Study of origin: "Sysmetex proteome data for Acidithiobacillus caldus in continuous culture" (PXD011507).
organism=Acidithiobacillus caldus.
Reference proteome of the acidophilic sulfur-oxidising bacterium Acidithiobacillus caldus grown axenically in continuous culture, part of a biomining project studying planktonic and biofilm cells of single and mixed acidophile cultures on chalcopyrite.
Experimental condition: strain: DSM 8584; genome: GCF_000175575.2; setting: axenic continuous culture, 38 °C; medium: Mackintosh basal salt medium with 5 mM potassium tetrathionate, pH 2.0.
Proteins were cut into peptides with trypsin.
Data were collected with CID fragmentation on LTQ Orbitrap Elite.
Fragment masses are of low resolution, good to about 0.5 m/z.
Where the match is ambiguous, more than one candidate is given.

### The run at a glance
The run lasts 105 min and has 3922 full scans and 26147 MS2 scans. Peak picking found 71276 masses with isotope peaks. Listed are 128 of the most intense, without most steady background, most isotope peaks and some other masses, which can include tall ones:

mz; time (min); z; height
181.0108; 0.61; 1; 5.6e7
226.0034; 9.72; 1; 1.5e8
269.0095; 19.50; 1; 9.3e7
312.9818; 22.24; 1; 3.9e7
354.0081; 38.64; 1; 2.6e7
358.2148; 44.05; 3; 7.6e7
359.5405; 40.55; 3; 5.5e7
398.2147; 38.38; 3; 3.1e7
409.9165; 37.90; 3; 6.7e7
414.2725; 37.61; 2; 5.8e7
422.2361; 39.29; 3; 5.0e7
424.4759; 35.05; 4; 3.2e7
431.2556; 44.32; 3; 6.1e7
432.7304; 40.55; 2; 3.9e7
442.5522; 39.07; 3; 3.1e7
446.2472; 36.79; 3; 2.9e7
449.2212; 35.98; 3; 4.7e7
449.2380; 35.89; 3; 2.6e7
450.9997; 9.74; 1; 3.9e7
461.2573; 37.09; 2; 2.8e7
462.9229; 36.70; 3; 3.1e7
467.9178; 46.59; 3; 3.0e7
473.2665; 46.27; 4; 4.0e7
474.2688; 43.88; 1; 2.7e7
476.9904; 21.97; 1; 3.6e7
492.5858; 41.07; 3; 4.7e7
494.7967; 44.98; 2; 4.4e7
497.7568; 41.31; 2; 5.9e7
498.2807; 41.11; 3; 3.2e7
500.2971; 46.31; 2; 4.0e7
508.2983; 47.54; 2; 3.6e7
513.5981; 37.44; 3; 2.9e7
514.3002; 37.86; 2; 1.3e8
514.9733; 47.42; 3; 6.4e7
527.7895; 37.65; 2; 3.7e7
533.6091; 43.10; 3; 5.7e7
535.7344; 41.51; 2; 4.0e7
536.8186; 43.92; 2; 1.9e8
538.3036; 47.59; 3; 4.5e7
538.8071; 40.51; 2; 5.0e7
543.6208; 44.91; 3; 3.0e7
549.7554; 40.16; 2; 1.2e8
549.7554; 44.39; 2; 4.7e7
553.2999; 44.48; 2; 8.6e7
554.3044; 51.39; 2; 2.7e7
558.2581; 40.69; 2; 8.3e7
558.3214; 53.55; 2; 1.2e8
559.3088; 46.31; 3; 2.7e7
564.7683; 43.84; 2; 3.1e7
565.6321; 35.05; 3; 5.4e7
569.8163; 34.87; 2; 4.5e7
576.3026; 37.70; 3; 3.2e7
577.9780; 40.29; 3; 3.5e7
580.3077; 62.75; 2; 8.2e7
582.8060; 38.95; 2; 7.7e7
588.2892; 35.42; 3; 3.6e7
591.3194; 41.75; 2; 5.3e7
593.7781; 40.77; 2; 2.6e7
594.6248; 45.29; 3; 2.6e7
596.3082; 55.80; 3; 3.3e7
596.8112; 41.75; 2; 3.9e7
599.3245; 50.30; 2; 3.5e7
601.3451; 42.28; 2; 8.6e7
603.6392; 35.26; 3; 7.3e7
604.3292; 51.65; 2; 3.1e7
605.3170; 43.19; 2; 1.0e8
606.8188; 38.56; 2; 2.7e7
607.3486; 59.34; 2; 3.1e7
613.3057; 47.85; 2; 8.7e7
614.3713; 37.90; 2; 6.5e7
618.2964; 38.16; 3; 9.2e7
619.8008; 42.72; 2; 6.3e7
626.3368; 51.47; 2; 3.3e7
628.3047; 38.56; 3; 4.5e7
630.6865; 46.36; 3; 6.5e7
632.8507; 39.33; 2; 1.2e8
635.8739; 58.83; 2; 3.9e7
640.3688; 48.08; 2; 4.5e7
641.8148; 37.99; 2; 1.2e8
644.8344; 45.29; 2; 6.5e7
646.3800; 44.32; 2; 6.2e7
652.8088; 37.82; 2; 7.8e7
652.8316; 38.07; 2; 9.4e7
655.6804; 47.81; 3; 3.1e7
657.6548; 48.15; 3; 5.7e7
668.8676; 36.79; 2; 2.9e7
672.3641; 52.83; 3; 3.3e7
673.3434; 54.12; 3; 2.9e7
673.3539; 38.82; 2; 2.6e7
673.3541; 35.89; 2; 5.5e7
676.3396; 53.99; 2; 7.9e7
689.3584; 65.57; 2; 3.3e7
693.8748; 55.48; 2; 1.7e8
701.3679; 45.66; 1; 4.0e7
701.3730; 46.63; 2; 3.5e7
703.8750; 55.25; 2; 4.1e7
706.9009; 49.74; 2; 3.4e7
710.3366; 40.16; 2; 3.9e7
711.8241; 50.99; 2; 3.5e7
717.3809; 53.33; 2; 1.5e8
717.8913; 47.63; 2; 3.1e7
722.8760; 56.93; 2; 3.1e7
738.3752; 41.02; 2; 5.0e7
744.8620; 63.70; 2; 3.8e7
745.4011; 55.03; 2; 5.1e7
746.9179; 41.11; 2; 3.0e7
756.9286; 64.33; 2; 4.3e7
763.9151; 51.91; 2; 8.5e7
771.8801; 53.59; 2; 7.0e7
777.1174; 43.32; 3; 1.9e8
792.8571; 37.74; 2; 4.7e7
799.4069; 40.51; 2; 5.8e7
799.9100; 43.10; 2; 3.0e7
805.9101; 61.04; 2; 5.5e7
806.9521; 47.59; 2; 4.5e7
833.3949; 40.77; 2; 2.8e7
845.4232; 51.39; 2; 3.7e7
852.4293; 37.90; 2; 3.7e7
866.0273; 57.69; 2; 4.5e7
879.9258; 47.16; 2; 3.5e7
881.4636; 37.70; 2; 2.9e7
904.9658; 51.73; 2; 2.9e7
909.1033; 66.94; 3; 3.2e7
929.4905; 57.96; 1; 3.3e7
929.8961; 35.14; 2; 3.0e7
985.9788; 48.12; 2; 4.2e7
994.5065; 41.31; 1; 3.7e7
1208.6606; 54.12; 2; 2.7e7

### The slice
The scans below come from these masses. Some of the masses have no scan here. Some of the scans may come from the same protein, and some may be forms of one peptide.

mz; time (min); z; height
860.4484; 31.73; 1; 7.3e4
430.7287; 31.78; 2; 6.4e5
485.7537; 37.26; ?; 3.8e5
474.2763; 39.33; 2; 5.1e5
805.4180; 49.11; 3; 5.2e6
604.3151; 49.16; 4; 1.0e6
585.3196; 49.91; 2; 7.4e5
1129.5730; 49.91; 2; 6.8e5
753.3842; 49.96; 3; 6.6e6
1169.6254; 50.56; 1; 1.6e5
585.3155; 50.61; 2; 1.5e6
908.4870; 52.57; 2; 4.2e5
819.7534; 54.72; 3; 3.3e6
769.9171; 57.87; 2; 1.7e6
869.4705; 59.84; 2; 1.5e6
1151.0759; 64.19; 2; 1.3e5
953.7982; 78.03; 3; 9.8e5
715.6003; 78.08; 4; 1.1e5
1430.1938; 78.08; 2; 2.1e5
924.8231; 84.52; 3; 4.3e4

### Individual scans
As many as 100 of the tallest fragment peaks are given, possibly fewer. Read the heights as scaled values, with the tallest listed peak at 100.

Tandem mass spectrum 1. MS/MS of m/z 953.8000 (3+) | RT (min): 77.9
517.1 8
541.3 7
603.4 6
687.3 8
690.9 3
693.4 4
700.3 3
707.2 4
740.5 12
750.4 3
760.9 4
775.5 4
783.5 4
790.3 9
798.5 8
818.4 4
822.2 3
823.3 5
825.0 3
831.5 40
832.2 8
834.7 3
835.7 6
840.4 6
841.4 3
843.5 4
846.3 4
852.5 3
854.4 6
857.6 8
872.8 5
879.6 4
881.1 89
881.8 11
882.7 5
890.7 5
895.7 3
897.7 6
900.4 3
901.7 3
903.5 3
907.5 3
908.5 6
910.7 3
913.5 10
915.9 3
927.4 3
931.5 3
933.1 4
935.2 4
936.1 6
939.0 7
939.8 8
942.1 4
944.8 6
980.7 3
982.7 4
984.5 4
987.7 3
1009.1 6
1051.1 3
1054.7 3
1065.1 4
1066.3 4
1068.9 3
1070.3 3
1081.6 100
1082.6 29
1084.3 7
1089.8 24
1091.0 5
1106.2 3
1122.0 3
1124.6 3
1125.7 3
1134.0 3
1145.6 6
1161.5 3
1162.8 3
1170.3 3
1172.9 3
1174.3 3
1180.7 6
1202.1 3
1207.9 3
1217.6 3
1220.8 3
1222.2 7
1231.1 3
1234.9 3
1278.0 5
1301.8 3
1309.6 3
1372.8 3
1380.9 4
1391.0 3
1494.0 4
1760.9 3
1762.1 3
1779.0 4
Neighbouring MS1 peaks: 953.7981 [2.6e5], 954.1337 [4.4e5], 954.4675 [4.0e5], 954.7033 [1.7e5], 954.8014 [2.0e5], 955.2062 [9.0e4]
Peak identities: y5 603.4, y7 913.5, y8 984.5, y9 1081.6, y20 2+ 1084.3, b6 693.4, b8 879.6, b12 1309.6, b15 2+ 790.3, b17 1779.0, b17-H2O 2+ 881.1, y13 2+ or b14 2+ 740.5, b16-H2O 2+ or y15-H2O 2+ 831.5, y9 isotope 1082.6
Possible identities:
#1 TAEDYLGETVTEAVVTVPAYFNDAQR [99%]
Source protein: Chaperone protein DnaK (dnaK, A0A1E7YMD0)

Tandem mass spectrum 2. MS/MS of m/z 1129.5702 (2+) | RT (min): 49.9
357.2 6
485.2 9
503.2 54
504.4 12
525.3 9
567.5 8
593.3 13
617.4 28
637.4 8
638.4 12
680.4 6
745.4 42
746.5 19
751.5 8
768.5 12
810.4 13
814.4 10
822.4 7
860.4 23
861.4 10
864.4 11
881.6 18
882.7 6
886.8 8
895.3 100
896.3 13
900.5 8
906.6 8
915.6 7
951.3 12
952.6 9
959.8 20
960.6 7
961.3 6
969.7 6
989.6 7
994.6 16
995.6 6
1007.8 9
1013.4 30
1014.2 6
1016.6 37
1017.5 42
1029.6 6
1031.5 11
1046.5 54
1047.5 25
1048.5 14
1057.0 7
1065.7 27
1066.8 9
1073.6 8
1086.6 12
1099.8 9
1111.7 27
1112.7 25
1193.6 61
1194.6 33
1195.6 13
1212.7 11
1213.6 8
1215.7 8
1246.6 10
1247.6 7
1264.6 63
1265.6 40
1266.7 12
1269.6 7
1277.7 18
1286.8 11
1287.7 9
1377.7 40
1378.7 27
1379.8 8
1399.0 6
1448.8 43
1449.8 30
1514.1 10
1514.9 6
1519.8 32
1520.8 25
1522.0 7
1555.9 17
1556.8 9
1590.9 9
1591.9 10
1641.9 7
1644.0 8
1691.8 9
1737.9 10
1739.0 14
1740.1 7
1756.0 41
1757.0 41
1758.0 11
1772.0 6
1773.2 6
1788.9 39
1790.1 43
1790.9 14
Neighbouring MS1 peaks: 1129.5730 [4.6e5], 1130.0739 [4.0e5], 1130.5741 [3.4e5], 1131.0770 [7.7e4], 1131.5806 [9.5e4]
Peak identities: y5 503.2, y6 617.4, y7 745.4, y8 860.4, y9 989.6, y10 1046.5, y11 1193.6, y12 1264.6, y13 1377.7, y14 1448.8, y15 1519.8, y16 1590.9, y17 1691.8, y18 1788.9, y18 2+ 895.3, y19 2+ 959.8, y20 2+ 1016.6, b5 567.5, b8 810.4, b9 881.6, b10 994.6, b11 1065.7, b12 1212.7, b13 1269.6, b14 1399.0, b16 1641.9, b17 1756.0, b20 2+ 1013.4, y5-H2O 485.2, y10-NH3 1029.6, y12-H2O 1246.6, y13-H2O 2+ 680.4, y15-H2O 2+ 751.5, y18-NH3 1772.0, b9-NH3 864.4, b17-H2O 1737.9, b17-NH3 1739.0, y5 isotope 504.4, y7 isotope 746.5, y8 isotope 861.4, b9 isotope 882.7, b10 isotope 995.6, y10 isotope 1047.5, b11 isotope 1066.8, y11 isotope 1194.6, b12 isotope 1213.6, y12 isotope 1265.6, y13 isotope 1378.7, y14 isotope 1449.8, y15 isotope 1520.8, y16 isotope 1591.9, b17-NH3 isotope 1740.1, b17 isotope 1757.0, y18-NH3 isotope 1773.2
Possible identities:
#1 IINEPTAAALAFGEDKNPGDSK [99%]
Source protein: Chaperone protein DnaK (dnaK, A0A1E7YMD0)

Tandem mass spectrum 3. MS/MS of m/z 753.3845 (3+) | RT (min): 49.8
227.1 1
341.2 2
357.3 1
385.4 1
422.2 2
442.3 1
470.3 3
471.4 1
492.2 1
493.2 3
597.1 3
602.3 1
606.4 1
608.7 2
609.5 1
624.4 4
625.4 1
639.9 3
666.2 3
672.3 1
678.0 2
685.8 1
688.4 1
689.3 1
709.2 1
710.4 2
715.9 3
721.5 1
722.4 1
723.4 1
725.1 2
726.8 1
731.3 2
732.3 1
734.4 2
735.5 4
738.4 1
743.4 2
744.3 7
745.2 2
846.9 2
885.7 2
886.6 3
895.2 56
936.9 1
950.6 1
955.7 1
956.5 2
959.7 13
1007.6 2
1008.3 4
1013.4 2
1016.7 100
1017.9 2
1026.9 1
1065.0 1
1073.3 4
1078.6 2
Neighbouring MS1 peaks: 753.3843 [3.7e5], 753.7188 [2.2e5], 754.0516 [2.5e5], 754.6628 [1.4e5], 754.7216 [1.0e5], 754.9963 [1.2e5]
Same neutral mass as scan 2, at another charge and at about the same time. Recurring here: that scan's y18 2+, y19 2+ and y20 2+.
Peak identities: y18 2+ 895.2, y19 2+ 959.7, y20 2+ 1016.7, y20 3+ 678.0, y21 2+ 1073.3, b4 470.3, b4 isotope 471.4
Possible identities:
#1 IINEPTAAALAFGEDKNPGDSK [99%]
Source protein: Chaperone protein DnaK (dnaK, A0A1E7YMD0)

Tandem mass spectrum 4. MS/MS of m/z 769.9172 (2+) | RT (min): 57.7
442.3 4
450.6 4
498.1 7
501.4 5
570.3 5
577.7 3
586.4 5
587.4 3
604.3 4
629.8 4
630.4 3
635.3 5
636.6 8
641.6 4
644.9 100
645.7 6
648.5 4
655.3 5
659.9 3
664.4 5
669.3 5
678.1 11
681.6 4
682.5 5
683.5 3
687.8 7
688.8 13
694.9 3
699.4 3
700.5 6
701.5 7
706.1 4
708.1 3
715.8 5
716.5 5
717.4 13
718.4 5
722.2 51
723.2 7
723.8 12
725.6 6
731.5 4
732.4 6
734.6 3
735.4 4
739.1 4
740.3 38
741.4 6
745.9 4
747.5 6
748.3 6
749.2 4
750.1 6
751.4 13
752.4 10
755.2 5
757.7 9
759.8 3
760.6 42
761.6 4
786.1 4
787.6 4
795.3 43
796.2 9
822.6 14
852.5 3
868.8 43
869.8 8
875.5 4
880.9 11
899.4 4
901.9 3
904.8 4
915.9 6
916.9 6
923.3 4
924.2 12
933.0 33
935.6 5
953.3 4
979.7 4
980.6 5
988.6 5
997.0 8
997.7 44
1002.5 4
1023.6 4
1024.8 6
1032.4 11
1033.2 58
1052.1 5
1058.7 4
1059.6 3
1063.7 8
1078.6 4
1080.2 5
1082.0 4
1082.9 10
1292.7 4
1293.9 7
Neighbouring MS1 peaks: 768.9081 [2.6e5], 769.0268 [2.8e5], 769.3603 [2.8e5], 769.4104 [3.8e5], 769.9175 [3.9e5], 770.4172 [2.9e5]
Peak identities: y4 501.4, y5 664.4, y6 735.4, y7 822.6, y8 935.6, y9 1063.7, y11 2+ 644.9, y12 2+ 688.8, b5 604.3, b6 717.4, b8 875.5, b5-H2O 586.4, b6-H2O 699.4, b6-NH3 700.5, p-H2O 2+ 760.6
Possible identities:
#1 YSPQQISAYILQK [99%]
Source protein: Chaperone protein DnaK (dnaK, A0A1E7YMD0)

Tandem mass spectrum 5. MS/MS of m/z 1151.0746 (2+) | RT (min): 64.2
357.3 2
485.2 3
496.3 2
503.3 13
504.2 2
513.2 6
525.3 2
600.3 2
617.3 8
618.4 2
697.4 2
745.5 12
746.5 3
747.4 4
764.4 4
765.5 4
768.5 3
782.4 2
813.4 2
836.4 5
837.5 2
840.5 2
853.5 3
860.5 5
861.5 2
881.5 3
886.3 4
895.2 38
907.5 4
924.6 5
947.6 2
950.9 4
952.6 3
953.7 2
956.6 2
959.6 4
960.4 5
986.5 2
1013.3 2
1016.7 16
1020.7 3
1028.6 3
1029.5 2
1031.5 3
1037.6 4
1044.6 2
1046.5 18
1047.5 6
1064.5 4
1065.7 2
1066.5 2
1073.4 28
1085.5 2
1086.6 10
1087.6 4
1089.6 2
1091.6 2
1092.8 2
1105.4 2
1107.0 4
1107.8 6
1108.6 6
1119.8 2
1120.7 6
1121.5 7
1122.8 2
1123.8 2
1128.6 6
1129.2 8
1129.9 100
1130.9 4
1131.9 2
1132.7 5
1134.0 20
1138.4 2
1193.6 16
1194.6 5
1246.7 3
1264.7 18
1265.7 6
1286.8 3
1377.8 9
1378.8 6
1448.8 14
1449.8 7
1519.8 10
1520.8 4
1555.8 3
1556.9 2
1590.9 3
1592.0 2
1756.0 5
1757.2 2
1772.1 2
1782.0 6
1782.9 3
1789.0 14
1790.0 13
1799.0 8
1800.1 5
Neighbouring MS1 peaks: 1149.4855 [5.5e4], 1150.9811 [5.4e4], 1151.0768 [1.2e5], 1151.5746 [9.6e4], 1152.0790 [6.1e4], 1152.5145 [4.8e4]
Compared with scan 3, the neutral mass is about 43.00 Da heavier. The peaks in common include scan 3's y18 2+, y19 2+, y20 2+ and y21 2+. Moved by the same mass: scan 3's b4 to 513.2.
Peak identities: y5 503.3, y6 617.3, y7 745.5, y8 860.5, y10 1046.5, y11 1193.6, y12 1264.7, y13 1377.8, y14 1448.8, y15 1519.8, y16 1590.9, y18 1789.0, y18 2+ 895.2, y19 2+ 959.6, y20 2+ 1016.7, y21 2+ 1073.4, b4 513.2, b7 782.4, b8 853.5, b9 924.6, b10 1037.6, b11 1108.6, b17 1799.0, y6-NH3 600.3, y10-H2O 1028.6, y12-H2O 1246.7, b4-NH3 496.3, b7-H2O 764.4, b8-NH3 836.4, b9-NH3 907.5, b10-NH3 1020.7, b11-NH3 1091.6, b17-NH3 1782.0, y5 isotope 504.2, y6 isotope 618.4, y7 isotope 746.5, b8-NH3 isotope 837.5, y8 isotope 861.5, y10 isotope 1047.5, y11 isotope 1194.6, y12 isotope 1265.7, y13 isotope 1378.8, y14 isotope 1449.8, y15 isotope 1520.8, y16 isotope 1592.0, b17-NH3 isotope 1782.9, y18 isotope 1790.0, b17 isotope 1800.1
Possible identities:
#1 [Carbamyl]-IINEPTAAALAFGEDKNPGDSK [75%]
#2 another sequence or form [25%]
Source protein: Chaperone protein DnaK (dnaK, A0A1E7YMD0), if the peptide is right

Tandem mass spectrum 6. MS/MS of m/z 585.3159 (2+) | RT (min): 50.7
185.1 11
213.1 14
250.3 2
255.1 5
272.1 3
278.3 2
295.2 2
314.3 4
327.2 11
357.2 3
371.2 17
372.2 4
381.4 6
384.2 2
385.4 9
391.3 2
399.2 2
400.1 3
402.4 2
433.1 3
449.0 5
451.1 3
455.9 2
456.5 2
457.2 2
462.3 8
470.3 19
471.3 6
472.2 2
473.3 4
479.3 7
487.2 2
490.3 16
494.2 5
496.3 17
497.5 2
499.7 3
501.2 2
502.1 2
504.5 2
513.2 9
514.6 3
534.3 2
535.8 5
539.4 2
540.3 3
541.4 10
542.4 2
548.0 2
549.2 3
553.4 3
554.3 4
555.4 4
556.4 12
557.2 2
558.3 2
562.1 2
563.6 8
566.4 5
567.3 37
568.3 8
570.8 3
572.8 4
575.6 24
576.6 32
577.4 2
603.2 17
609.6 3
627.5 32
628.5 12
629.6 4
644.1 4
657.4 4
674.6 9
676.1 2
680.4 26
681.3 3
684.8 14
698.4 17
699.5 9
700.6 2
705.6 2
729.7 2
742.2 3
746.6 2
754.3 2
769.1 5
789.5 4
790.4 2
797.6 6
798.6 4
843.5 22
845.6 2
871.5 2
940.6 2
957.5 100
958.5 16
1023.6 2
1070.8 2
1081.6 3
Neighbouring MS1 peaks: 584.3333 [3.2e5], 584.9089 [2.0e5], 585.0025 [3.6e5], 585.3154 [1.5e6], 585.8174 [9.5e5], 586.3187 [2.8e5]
Peak identities: y4 496.3, y5 567.3, y6 680.4, y7 843.5, y8 957.5, y9 2+ 535.8, b2 213.1, b3 327.2, b4 490.3, b5 603.2, b7 789.5, b9 1023.6, y8-H2O 2+ 470.3, b4-NH3 473.3, b6-NH3 657.4, a2 185.1, a4 462.3, p-H2O 2+ 576.6, y5 isotope 568.3, y6 isotope 681.3, b7 isotope 790.4, y8 isotope 958.5
Possible identities:
#1 VINYLADSFK [99%]
Source protein: Chaperone protein DnaK (dnaK, A0A1E7YMD0)

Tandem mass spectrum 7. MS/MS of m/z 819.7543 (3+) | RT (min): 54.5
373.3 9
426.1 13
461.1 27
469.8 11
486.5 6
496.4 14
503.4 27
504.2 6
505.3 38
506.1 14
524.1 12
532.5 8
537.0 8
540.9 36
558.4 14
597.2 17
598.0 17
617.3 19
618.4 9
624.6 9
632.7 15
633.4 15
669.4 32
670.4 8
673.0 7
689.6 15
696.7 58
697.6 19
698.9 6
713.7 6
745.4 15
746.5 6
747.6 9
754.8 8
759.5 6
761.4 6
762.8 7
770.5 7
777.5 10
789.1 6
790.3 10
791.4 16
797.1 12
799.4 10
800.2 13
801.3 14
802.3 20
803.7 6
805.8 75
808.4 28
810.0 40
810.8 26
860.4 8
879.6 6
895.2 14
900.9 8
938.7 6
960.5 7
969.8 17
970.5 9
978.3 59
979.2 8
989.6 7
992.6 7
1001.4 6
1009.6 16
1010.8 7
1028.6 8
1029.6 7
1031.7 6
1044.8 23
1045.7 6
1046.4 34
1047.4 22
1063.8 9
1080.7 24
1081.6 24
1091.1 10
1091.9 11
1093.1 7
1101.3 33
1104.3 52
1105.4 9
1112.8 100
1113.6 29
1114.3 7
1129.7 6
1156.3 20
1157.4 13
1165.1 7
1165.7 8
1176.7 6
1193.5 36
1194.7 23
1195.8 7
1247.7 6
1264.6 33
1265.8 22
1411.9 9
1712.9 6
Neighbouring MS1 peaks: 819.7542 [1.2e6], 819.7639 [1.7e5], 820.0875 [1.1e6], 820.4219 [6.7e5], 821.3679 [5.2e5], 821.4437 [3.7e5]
Relative to scan 2, the neutral mass is about 199.12 Da heavier. Recurring here: scan 2's y5, y6, y7, y8, y9, y10, y11 and y18 2+. Shifted by that mass, divided by the ion's charge: scan 2's b8 to 1009.6 (b9 here), b9 to 1080.7 (b10 here), b12 to 1411.9 (b13 here), b20 2+ to 1112.8 (b21 2+ here).
Peak identities: y5 503.4, y6 617.3, y7 745.4, y7 2+ 373.3, y8 860.4, y9 989.6, y10 1046.4, y11 1193.5, y13 2+ 689.6, y18 2+ 895.2, y22 2+ 1129.7, b3 426.1, b5 669.4, b8 2+ 469.8, b9 1009.6, b9 2+ 505.3, b10 1080.7, b10 2+ 540.9, b13 1411.9, b15 2+ 799.4, b16 1712.9, b18 2+ 978.3, b21 2+ 1112.8, b22 2+ 1156.3, b9-NH3 992.6, y12 2+ or b12 2+ 632.7, y12 or b12 1264.6, y5 isotope 504.2, y6 isotope 618.4, b5 isotope 670.4, y7 isotope 746.5, y10 isotope 1047.4, y11 isotope 1194.7
Possible identities:
#1 [Carbamyl]-RIINEPTAAALAFGEDKNPGDSK [80%]
#2 another sequence or form [20%]
Source protein: Chaperone protein DnaK (dnaK, A0A1E7YMD0), if the peptide is right

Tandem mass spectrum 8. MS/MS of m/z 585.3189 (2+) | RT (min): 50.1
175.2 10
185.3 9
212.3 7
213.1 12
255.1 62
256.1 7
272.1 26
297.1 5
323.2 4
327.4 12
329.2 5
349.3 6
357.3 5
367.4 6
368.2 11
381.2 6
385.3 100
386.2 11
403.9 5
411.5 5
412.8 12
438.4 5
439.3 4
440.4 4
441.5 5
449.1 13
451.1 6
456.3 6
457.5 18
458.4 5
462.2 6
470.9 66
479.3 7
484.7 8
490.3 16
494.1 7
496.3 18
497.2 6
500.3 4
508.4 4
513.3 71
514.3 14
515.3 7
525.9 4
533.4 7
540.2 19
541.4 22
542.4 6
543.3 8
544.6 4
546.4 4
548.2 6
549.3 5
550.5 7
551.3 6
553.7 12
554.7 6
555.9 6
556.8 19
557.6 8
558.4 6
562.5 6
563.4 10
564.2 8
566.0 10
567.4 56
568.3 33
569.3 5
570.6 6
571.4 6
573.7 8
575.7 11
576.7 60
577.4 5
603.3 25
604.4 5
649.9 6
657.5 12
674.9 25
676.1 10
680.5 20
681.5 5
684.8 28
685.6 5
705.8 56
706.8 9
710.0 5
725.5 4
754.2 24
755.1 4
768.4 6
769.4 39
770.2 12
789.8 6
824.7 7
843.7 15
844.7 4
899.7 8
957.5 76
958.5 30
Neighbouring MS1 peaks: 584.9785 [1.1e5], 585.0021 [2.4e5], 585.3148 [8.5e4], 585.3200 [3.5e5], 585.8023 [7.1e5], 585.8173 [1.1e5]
Same precursor as scan 6. Recurring here: scan 6's b2, b3, b4, y4, y5, y6 and y8.
Peak identities: y3 381.2, y4 496.3, y5 567.4, y6 680.5, y8 957.5, b2 213.1, b3 327.4, b4 490.3, b6-NH3 657.5, a2 185.3, a4 462.2, p-H2O 2+ 576.7, y4 isotope 497.2, y6 isotope 681.5, y8 isotope 958.5
Possible identities:
#1 VINYLADSFK [99%]
Source protein: Chaperone protein DnaK (dnaK, A0A1E7YMD0)

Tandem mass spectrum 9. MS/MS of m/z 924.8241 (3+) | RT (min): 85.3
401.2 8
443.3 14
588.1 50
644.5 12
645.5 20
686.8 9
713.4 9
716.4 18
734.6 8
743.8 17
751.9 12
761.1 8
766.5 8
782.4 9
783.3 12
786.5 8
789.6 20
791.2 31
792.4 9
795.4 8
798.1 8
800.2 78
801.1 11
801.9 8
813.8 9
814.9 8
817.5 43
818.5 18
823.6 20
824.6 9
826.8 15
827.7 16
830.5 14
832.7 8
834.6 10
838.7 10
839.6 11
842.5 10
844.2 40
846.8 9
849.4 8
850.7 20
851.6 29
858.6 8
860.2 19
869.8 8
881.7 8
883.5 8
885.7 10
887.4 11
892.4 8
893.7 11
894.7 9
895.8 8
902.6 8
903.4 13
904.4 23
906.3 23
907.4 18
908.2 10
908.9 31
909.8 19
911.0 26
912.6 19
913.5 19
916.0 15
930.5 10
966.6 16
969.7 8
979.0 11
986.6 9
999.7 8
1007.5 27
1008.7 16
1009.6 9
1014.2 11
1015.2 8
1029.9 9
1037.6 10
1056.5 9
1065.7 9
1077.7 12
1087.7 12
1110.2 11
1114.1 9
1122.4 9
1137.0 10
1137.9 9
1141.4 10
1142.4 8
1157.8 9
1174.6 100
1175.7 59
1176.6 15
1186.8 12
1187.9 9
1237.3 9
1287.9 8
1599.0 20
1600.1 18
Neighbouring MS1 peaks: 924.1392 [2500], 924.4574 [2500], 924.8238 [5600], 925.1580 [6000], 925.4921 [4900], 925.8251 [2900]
Peak identities: y6 645.5, y7 716.4, y8 817.5, y9 930.5, y10 1077.7, y11 1174.6, y11 2+ 588.1, b14 2+ 743.8, b15 1599.0, b15 2+ 800.2, b21 2+ 1122.4, b8-H2O 782.4, b14-H2O 2+ 734.6, b15-H2O 2+ 791.2, b18-H2O 2+ 969.7, y8 isotope 818.5, y11 isotope 1175.7, b15 isotope 1600.1
Possible identities:
#1 AKIELSSAQQTDVNLPFITADQTGPK [99%]
Source protein: Chaperone protein DnaK (dnaK, A0A1E7YMD0)

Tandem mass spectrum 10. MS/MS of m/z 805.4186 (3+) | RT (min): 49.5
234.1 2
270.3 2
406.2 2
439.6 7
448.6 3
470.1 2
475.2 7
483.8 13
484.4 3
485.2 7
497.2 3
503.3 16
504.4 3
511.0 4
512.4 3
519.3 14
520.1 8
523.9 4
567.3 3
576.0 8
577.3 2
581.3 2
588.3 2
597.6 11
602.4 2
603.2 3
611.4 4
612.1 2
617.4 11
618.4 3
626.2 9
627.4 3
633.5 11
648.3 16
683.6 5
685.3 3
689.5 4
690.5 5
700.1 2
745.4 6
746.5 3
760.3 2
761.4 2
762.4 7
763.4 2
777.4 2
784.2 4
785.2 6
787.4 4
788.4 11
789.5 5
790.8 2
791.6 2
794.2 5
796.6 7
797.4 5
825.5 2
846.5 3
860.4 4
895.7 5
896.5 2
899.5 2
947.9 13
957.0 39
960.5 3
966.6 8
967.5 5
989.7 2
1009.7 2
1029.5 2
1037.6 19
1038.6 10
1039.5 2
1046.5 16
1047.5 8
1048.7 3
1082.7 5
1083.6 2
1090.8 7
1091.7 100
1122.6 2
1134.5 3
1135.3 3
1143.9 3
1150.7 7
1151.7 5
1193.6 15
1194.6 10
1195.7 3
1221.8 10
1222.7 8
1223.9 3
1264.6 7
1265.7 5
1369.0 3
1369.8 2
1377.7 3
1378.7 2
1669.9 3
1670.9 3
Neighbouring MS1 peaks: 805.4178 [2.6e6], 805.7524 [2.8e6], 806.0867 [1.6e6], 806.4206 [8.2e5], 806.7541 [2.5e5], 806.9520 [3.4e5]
Relative to scan 2, this peptide measures about 156.11 Da heavier. Shared peaks include that scan's y5, y6, y7, y8, y10, y11, y12 and y13. Shifted by that mass: that scan's b8 to 966.6 (b9 here), b9 to 1037.6 (b10 here), b10 to 1150.7 (b11 here), b11 to 1221.8 (b12 here).
Peak identities: y2 234.1, y4 406.2, y5 503.3, y6 617.4, y7 745.4, y8 860.4, y10 1046.5, y11 1193.6, y11 2+ 597.6, y12 1264.6, y13 1377.7, y17 2+ 846.5, b2 270.3, b8 895.7, b9 966.6, b10 1037.6, b10 2+ 519.3, b11 1150.7, b11 2+ 576.0, b12 1221.8, b12 2+ 611.4, b16 1669.9, b17 2+ 899.5, b18 2+ 957.0, y10-NH3 1029.5, b9 2+ or y14 3+ 483.8, b18-H2O 2+ or b18-NH3 2+ 947.9, y5 isotope 504.4, y6 isotope 618.4, y7 isotope 746.5, b8 isotope 896.5, b9 isotope 967.5, b10 isotope 1038.6, y10 isotope 1047.5, b11 isotope 1151.7, y11 isotope 1194.6, b12 isotope 1222.7, y12 isotope 1265.7, y13 isotope 1378.7, b16 isotope 1670.9
Possible identities:
#1 RIINEPTAAALAFGEDKNPGDSK [99%]
Source protein: Chaperone protein DnaK (dnaK, A0A1E7YMD0)

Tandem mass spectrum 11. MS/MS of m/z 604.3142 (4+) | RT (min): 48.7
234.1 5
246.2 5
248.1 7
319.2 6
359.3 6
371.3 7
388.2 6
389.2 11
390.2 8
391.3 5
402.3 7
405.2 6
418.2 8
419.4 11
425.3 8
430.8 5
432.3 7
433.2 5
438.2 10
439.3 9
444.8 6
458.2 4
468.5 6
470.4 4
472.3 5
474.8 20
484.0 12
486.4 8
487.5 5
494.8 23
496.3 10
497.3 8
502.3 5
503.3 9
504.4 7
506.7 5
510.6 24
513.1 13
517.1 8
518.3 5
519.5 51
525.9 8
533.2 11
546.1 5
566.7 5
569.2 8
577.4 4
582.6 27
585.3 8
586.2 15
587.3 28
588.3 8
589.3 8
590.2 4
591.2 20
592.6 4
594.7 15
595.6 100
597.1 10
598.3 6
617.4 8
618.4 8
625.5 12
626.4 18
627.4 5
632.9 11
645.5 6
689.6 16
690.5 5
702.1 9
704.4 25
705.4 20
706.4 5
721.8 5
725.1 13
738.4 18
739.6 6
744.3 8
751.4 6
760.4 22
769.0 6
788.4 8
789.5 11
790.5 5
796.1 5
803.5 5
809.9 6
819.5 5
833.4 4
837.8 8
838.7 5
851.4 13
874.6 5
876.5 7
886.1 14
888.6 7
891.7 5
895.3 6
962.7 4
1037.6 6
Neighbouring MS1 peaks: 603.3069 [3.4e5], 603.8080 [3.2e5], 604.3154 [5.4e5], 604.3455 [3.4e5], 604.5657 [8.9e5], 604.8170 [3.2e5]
The same neutral mass as scan 10, in a different charge state. Recurring here: scan 10's b10, b10 2+, y2, y5 and y6.
Peak identities: y2 234.1, y5 503.3, y6 617.4, y12 2+ 632.9, y14 2+ 725.1, y15 2+ 760.4, b5 626.4, b10 1037.6, b10 2+ 519.5, y4-NH3 389.2, b14-H2O 2+ 704.4, b9 2+ or y14 3+ 484.0, y11 2+ or y18 3+ 597.1, y13 2+ or b20 3+ 689.6, b5 isotope 627.4
Possible identities:
#1 RIINEPTAAALAFGEDKNPGDSK [99%]
Source protein: Chaperone protein DnaK (dnaK, A0A1E7YMD0)

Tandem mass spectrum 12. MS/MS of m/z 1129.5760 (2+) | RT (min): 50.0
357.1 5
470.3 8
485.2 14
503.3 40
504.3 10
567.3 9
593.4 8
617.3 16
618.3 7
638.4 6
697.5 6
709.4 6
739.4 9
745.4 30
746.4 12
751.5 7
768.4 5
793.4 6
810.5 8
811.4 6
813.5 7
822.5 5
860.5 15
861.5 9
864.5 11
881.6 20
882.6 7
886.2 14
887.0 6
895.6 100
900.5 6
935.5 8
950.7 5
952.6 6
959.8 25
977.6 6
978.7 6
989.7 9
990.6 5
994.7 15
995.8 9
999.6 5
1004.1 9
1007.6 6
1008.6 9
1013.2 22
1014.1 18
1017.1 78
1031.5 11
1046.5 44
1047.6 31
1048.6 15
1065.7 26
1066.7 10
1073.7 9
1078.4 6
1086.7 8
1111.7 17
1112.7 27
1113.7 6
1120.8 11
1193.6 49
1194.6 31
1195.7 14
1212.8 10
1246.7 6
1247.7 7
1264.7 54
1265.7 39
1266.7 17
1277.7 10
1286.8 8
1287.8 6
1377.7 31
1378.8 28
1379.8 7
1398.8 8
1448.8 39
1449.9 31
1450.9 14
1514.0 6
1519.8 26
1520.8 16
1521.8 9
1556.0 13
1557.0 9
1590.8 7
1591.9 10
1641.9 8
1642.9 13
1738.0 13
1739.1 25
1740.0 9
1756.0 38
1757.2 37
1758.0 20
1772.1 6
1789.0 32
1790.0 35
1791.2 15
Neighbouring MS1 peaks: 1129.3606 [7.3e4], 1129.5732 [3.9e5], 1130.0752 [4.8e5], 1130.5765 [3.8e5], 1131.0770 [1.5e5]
The same precursor as scan 2 and at about the same time. The peaks in common include scan 2's y11, y12, y13, y14, y15, y16, y18 and y19 2+.
Peak identities: y5 503.3, y6 617.3, y7 745.4, y8 860.5, y9 989.7, y10 1046.5, y11 1193.6, y12 1264.7, y13 1377.7, y14 1448.8, y15 1519.8, y16 1590.8, y18 1789.0, y19 2+ 959.8, b4 470.3, b5 567.3, b7 739.4, b8 810.5, b9 881.6, b10 994.7, b11 1065.7, b12 1212.8, b14 1398.8, b16 1641.9, b17 1756.0, b20 2+ 1013.2, y12-H2O 1246.7, y12-NH3 1247.7, y15-H2O 2+ 751.5, y18-H2O 2+ 886.2, y19-H2O 2+ 950.7, y20-H2O 2+ 1007.6, b8-NH3 793.4, b9-NH3 864.5, b10-NH3 977.6, b17-H2O 1738.0, p-H2O 2+ 1120.8, y5 isotope 504.3, y6 isotope 618.3, y7 isotope 746.4, y8 isotope 861.5, b9 isotope 882.6, y9 isotope 990.6, b10 isotope 995.8, y10 isotope 1047.6, b11 isotope 1066.7, y11 isotope 1194.6, y12 isotope 1265.7, y13 isotope 1378.8, y14 isotope 1449.9, y15 isotope 1520.8, b17 isotope 1757.2, y18 isotope 1790.0
Possible identities:
#1 IINEPTAAALAFGEDKNPGDSK [99%]
Source protein: Chaperone protein DnaK (dnaK, A0A1E7YMD0)

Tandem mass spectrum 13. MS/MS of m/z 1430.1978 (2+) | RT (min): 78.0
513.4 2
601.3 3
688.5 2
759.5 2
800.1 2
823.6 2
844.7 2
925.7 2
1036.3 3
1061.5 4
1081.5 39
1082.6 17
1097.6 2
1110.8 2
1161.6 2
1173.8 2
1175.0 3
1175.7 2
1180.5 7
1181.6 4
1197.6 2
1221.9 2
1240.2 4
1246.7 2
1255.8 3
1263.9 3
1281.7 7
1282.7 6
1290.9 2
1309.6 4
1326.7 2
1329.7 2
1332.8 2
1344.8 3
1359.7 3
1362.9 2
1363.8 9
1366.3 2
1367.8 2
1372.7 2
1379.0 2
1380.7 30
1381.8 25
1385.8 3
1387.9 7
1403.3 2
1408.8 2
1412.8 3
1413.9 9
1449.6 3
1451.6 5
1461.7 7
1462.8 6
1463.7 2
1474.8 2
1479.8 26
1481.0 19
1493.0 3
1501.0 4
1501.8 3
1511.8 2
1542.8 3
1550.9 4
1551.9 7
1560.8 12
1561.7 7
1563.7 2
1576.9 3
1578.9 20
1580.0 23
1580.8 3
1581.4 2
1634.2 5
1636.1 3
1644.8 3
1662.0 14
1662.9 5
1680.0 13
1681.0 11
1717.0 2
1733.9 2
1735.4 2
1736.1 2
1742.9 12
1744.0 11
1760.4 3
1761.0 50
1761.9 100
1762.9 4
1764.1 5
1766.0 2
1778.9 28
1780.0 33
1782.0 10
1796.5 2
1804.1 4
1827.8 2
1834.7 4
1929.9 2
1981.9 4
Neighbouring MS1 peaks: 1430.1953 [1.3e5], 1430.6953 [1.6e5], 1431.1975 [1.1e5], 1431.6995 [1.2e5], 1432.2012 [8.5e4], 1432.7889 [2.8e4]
Same neutral mass as scan 1, in a different charge state and at about the same time. Recurring here: scan 1's b12, b17 and y9.
Peak identities: y9 1081.5, b12 1309.6, b15 1578.9, b17 1778.9, y12-NH3 1363.8, b10-H2O 1061.5, b15-H2O 1560.8, b17-H2O 1761.0, y12 or b13 1380.7, y13 or b14 1479.8, b16-H2O or y15-H2O 1662.0, y15 or b16 1680.0, y9 isotope 1082.6, b15-H2O isotope 1561.7, b15 isotope 1580.0, b17 isotope 1780.0
Possible identities:
#1 TAEDYLGETVTEAVVTVPAYFNDAQR [90%]
Source protein: Chaperone protein DnaK (dnaK, A0A1E7YMD0)

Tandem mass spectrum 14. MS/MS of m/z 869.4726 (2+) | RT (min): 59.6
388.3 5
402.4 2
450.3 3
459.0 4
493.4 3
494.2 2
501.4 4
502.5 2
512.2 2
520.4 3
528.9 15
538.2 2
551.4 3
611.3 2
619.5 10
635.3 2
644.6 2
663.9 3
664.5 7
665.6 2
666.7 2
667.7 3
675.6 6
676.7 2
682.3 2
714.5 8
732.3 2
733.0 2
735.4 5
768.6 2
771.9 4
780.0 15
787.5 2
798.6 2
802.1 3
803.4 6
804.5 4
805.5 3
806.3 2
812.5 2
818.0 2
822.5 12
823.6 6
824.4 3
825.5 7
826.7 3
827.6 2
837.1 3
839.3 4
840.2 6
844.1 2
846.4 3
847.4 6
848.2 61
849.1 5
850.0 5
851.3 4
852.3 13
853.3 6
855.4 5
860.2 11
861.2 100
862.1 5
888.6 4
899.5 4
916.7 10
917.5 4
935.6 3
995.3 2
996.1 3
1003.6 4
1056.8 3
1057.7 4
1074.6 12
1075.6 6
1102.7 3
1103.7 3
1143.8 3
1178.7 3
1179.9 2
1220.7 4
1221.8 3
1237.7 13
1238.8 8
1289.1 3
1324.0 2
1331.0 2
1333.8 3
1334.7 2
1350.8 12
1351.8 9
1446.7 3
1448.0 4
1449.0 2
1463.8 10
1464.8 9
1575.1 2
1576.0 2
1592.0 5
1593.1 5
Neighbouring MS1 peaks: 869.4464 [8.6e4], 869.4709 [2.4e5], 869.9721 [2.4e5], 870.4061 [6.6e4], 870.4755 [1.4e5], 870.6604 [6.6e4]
Relative to scan 4, the neutral mass is about 199.11 Da heavier. The peaks in common include that scan's y4, y5, y7 and y8. Shifted by that mass: scan 4's b5 to 803.4 (b6 here), b6 to 916.7 (b7 here), b8 to 1074.6 (b9 here).
Peak identities: y3 388.3, y4 501.4, y5 664.5, y7 822.5, y8 935.6, b3 450.3, b6 803.4, b7 916.7, b8 1003.6, b9 1074.6, b10 1237.7, b10 2+ 619.5, b11 1350.8, b12 1463.8, b13 1592.0, b7-NH3 899.5, b9-H2O 2+ 528.9, b10-NH3 1220.7, b11-NH3 1333.8, b12-NH3 1446.7, a7 888.6, p-H2O 2+ 860.2, y5 isotope 665.6, y7 isotope 823.6, b9 isotope 1075.6, b10-NH3 isotope 1221.8, b10 isotope 1238.8, b11-NH3 isotope 1334.7, b11 isotope 1351.8, b12 isotope 1464.8, b13 isotope 1593.1
Possible identities:
#1 [Carbamyl]-RYSPQQISAYILQK [70%]
#2 another sequence or form [30%]
Source protein: Chaperone protein DnaK (dnaK, A0A1E7YMD0), if the peptide is right

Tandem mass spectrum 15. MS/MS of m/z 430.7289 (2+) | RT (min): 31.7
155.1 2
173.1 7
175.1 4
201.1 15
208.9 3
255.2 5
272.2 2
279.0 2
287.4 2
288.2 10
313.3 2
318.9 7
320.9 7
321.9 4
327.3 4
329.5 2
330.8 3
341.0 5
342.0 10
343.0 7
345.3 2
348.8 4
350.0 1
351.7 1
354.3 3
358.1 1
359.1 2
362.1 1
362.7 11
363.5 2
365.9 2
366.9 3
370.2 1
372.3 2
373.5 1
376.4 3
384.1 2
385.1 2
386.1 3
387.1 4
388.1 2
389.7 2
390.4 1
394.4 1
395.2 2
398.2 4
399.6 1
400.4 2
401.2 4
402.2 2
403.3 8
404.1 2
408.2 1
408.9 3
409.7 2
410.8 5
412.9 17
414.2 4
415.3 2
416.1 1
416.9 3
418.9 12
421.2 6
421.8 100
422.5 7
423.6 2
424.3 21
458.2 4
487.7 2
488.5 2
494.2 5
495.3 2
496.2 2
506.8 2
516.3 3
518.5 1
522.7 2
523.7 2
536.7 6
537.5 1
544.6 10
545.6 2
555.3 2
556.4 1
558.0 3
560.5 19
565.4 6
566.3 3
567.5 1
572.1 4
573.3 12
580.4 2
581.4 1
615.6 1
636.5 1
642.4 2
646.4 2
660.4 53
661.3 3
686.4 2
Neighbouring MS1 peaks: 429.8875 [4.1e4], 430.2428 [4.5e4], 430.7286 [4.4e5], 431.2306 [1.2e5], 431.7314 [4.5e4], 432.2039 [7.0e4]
Peak identities: y1 175.1, y3 403.3, y4 516.3, y6 660.4, b2 201.1, b5 458.2, b4-H2O 327.3, b3 or y2 288.2, b6 or y5 573.3, p-H2O 2+ 421.8, y3 isotope 404.1, y6 isotope 661.3
Possible identities:
#1 AESGIDLR [99%]
Source protein: Chaperone protein DnaK (dnaK, A0A1E7YMD0)

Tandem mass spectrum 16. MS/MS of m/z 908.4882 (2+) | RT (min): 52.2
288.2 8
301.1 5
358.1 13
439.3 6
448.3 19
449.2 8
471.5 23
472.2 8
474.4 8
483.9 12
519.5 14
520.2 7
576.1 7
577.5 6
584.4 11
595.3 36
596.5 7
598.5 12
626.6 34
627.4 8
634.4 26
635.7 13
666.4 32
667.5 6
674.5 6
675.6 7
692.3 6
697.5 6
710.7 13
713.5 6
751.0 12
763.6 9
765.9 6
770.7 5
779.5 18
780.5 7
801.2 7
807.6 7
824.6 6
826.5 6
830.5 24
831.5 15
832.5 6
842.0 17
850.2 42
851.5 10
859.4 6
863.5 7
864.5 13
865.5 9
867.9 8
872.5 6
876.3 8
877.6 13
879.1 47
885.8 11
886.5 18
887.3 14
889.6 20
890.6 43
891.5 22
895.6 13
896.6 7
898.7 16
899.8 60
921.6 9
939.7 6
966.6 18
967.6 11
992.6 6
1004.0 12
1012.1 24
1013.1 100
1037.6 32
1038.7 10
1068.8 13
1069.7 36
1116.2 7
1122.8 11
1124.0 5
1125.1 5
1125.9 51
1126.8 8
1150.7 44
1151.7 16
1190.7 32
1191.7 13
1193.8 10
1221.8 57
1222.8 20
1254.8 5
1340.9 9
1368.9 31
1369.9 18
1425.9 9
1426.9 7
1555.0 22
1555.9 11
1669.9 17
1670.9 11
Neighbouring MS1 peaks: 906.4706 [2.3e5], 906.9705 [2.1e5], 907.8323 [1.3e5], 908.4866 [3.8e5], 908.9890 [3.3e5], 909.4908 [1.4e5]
Relative to scan 11, the neutral mass is about 598.27 Da lighter. Shared peaks include scan 11's b5, b10 and b10 2+.
Peak identities: y4 448.3, y5 595.3, y6 666.4, y7 779.5, y9 921.6, y10 992.6, y12 1190.7, y16 2+ 830.5, b5 626.6, b7 824.6, b8 895.6, b9 966.6, b9 2+ 483.9, b10 1037.6, b10 2+ 519.5, b11 1150.7, b12 1221.8, b13 1368.9, b14 1425.9, b14 2+ 713.5, b15 1555.0, b16 1669.9, b7-NH3 807.6, b8-H2O 877.6, a12 1193.8, p-H2O 2+ 899.8, y5 isotope 596.5, b5 isotope 627.4, y6 isotope 667.5, y7 isotope 780.5, b8 isotope 896.6, b9 isotope 967.6, b10 isotope 1038.7, b11 isotope 1151.7, y12 isotope 1191.7, b12 isotope 1222.8, b13 isotope 1369.9, b14 isotope 1426.9, b15 isotope 1555.9, b16 isotope 1670.9
Possible identities:
#1 RIINEPTAAALAFGEDK [99%]
Source protein: Chaperone protein DnaK (dnaK, A0A1E7YMD0)

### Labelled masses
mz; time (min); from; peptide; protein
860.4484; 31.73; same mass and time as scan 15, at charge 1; AESGIDLR; dnaK
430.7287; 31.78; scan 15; AESGIDLR; dnaK
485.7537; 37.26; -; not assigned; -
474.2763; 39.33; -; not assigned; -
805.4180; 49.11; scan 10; RIINEPTAAALAFGEDKNPGDSK; dnaK
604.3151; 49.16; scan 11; RIINEPTAAALAFGEDKNPGDSK; dnaK
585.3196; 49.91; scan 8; VINYLADSFK; dnaK
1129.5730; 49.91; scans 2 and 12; IINEPTAAALAFGEDKNPGDSK; dnaK
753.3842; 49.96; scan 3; IINEPTAAALAFGEDKNPGDSK; dnaK
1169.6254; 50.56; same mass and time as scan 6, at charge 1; VINYLADSFK; dnaK
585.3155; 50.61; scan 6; VINYLADSFK; dnaK
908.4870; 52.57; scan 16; RIINEPTAAALAFGEDK; dnaK
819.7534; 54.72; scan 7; [Carbamyl]-RIINEPTAAALAFGEDKNPGDSK (uncertain); dnaK, if the peptide is right
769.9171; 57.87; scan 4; YSPQQISAYILQK; dnaK
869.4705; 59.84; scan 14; [Carbamyl]-RYSPQQISAYILQK (uncertain); dnaK, if the peptide is right
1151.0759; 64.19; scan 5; [Carbamyl]-IINEPTAAALAFGEDKNPGDSK (uncertain); dnaK, if the peptide is right
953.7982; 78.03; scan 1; TAEDYLGETVTEAVVTVPAYFNDAQR; dnaK
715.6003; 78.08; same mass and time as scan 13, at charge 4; TAEDYLGETVTEAVVTVPAYFNDAQR; dnaK
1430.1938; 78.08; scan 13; TAEDYLGETVTEAVVTVPAYFNDAQR; dnaK
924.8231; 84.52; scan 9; AKIELSSAQQTDVNLPFITADQTGPK; dnaK

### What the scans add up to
- Scans 1, 2, 3, 4, 6, 8, 9, 10, 11, 12, 13, 15 and 16: 8 peptides of Chaperone protein DnaK (dnaK, A0A1E7YMD0). These scans cover residues 110-122, 126-151, 167-189, 236-253 and 269-294 of its 637 residues. Scans 5, 7 and 14 may belong here too.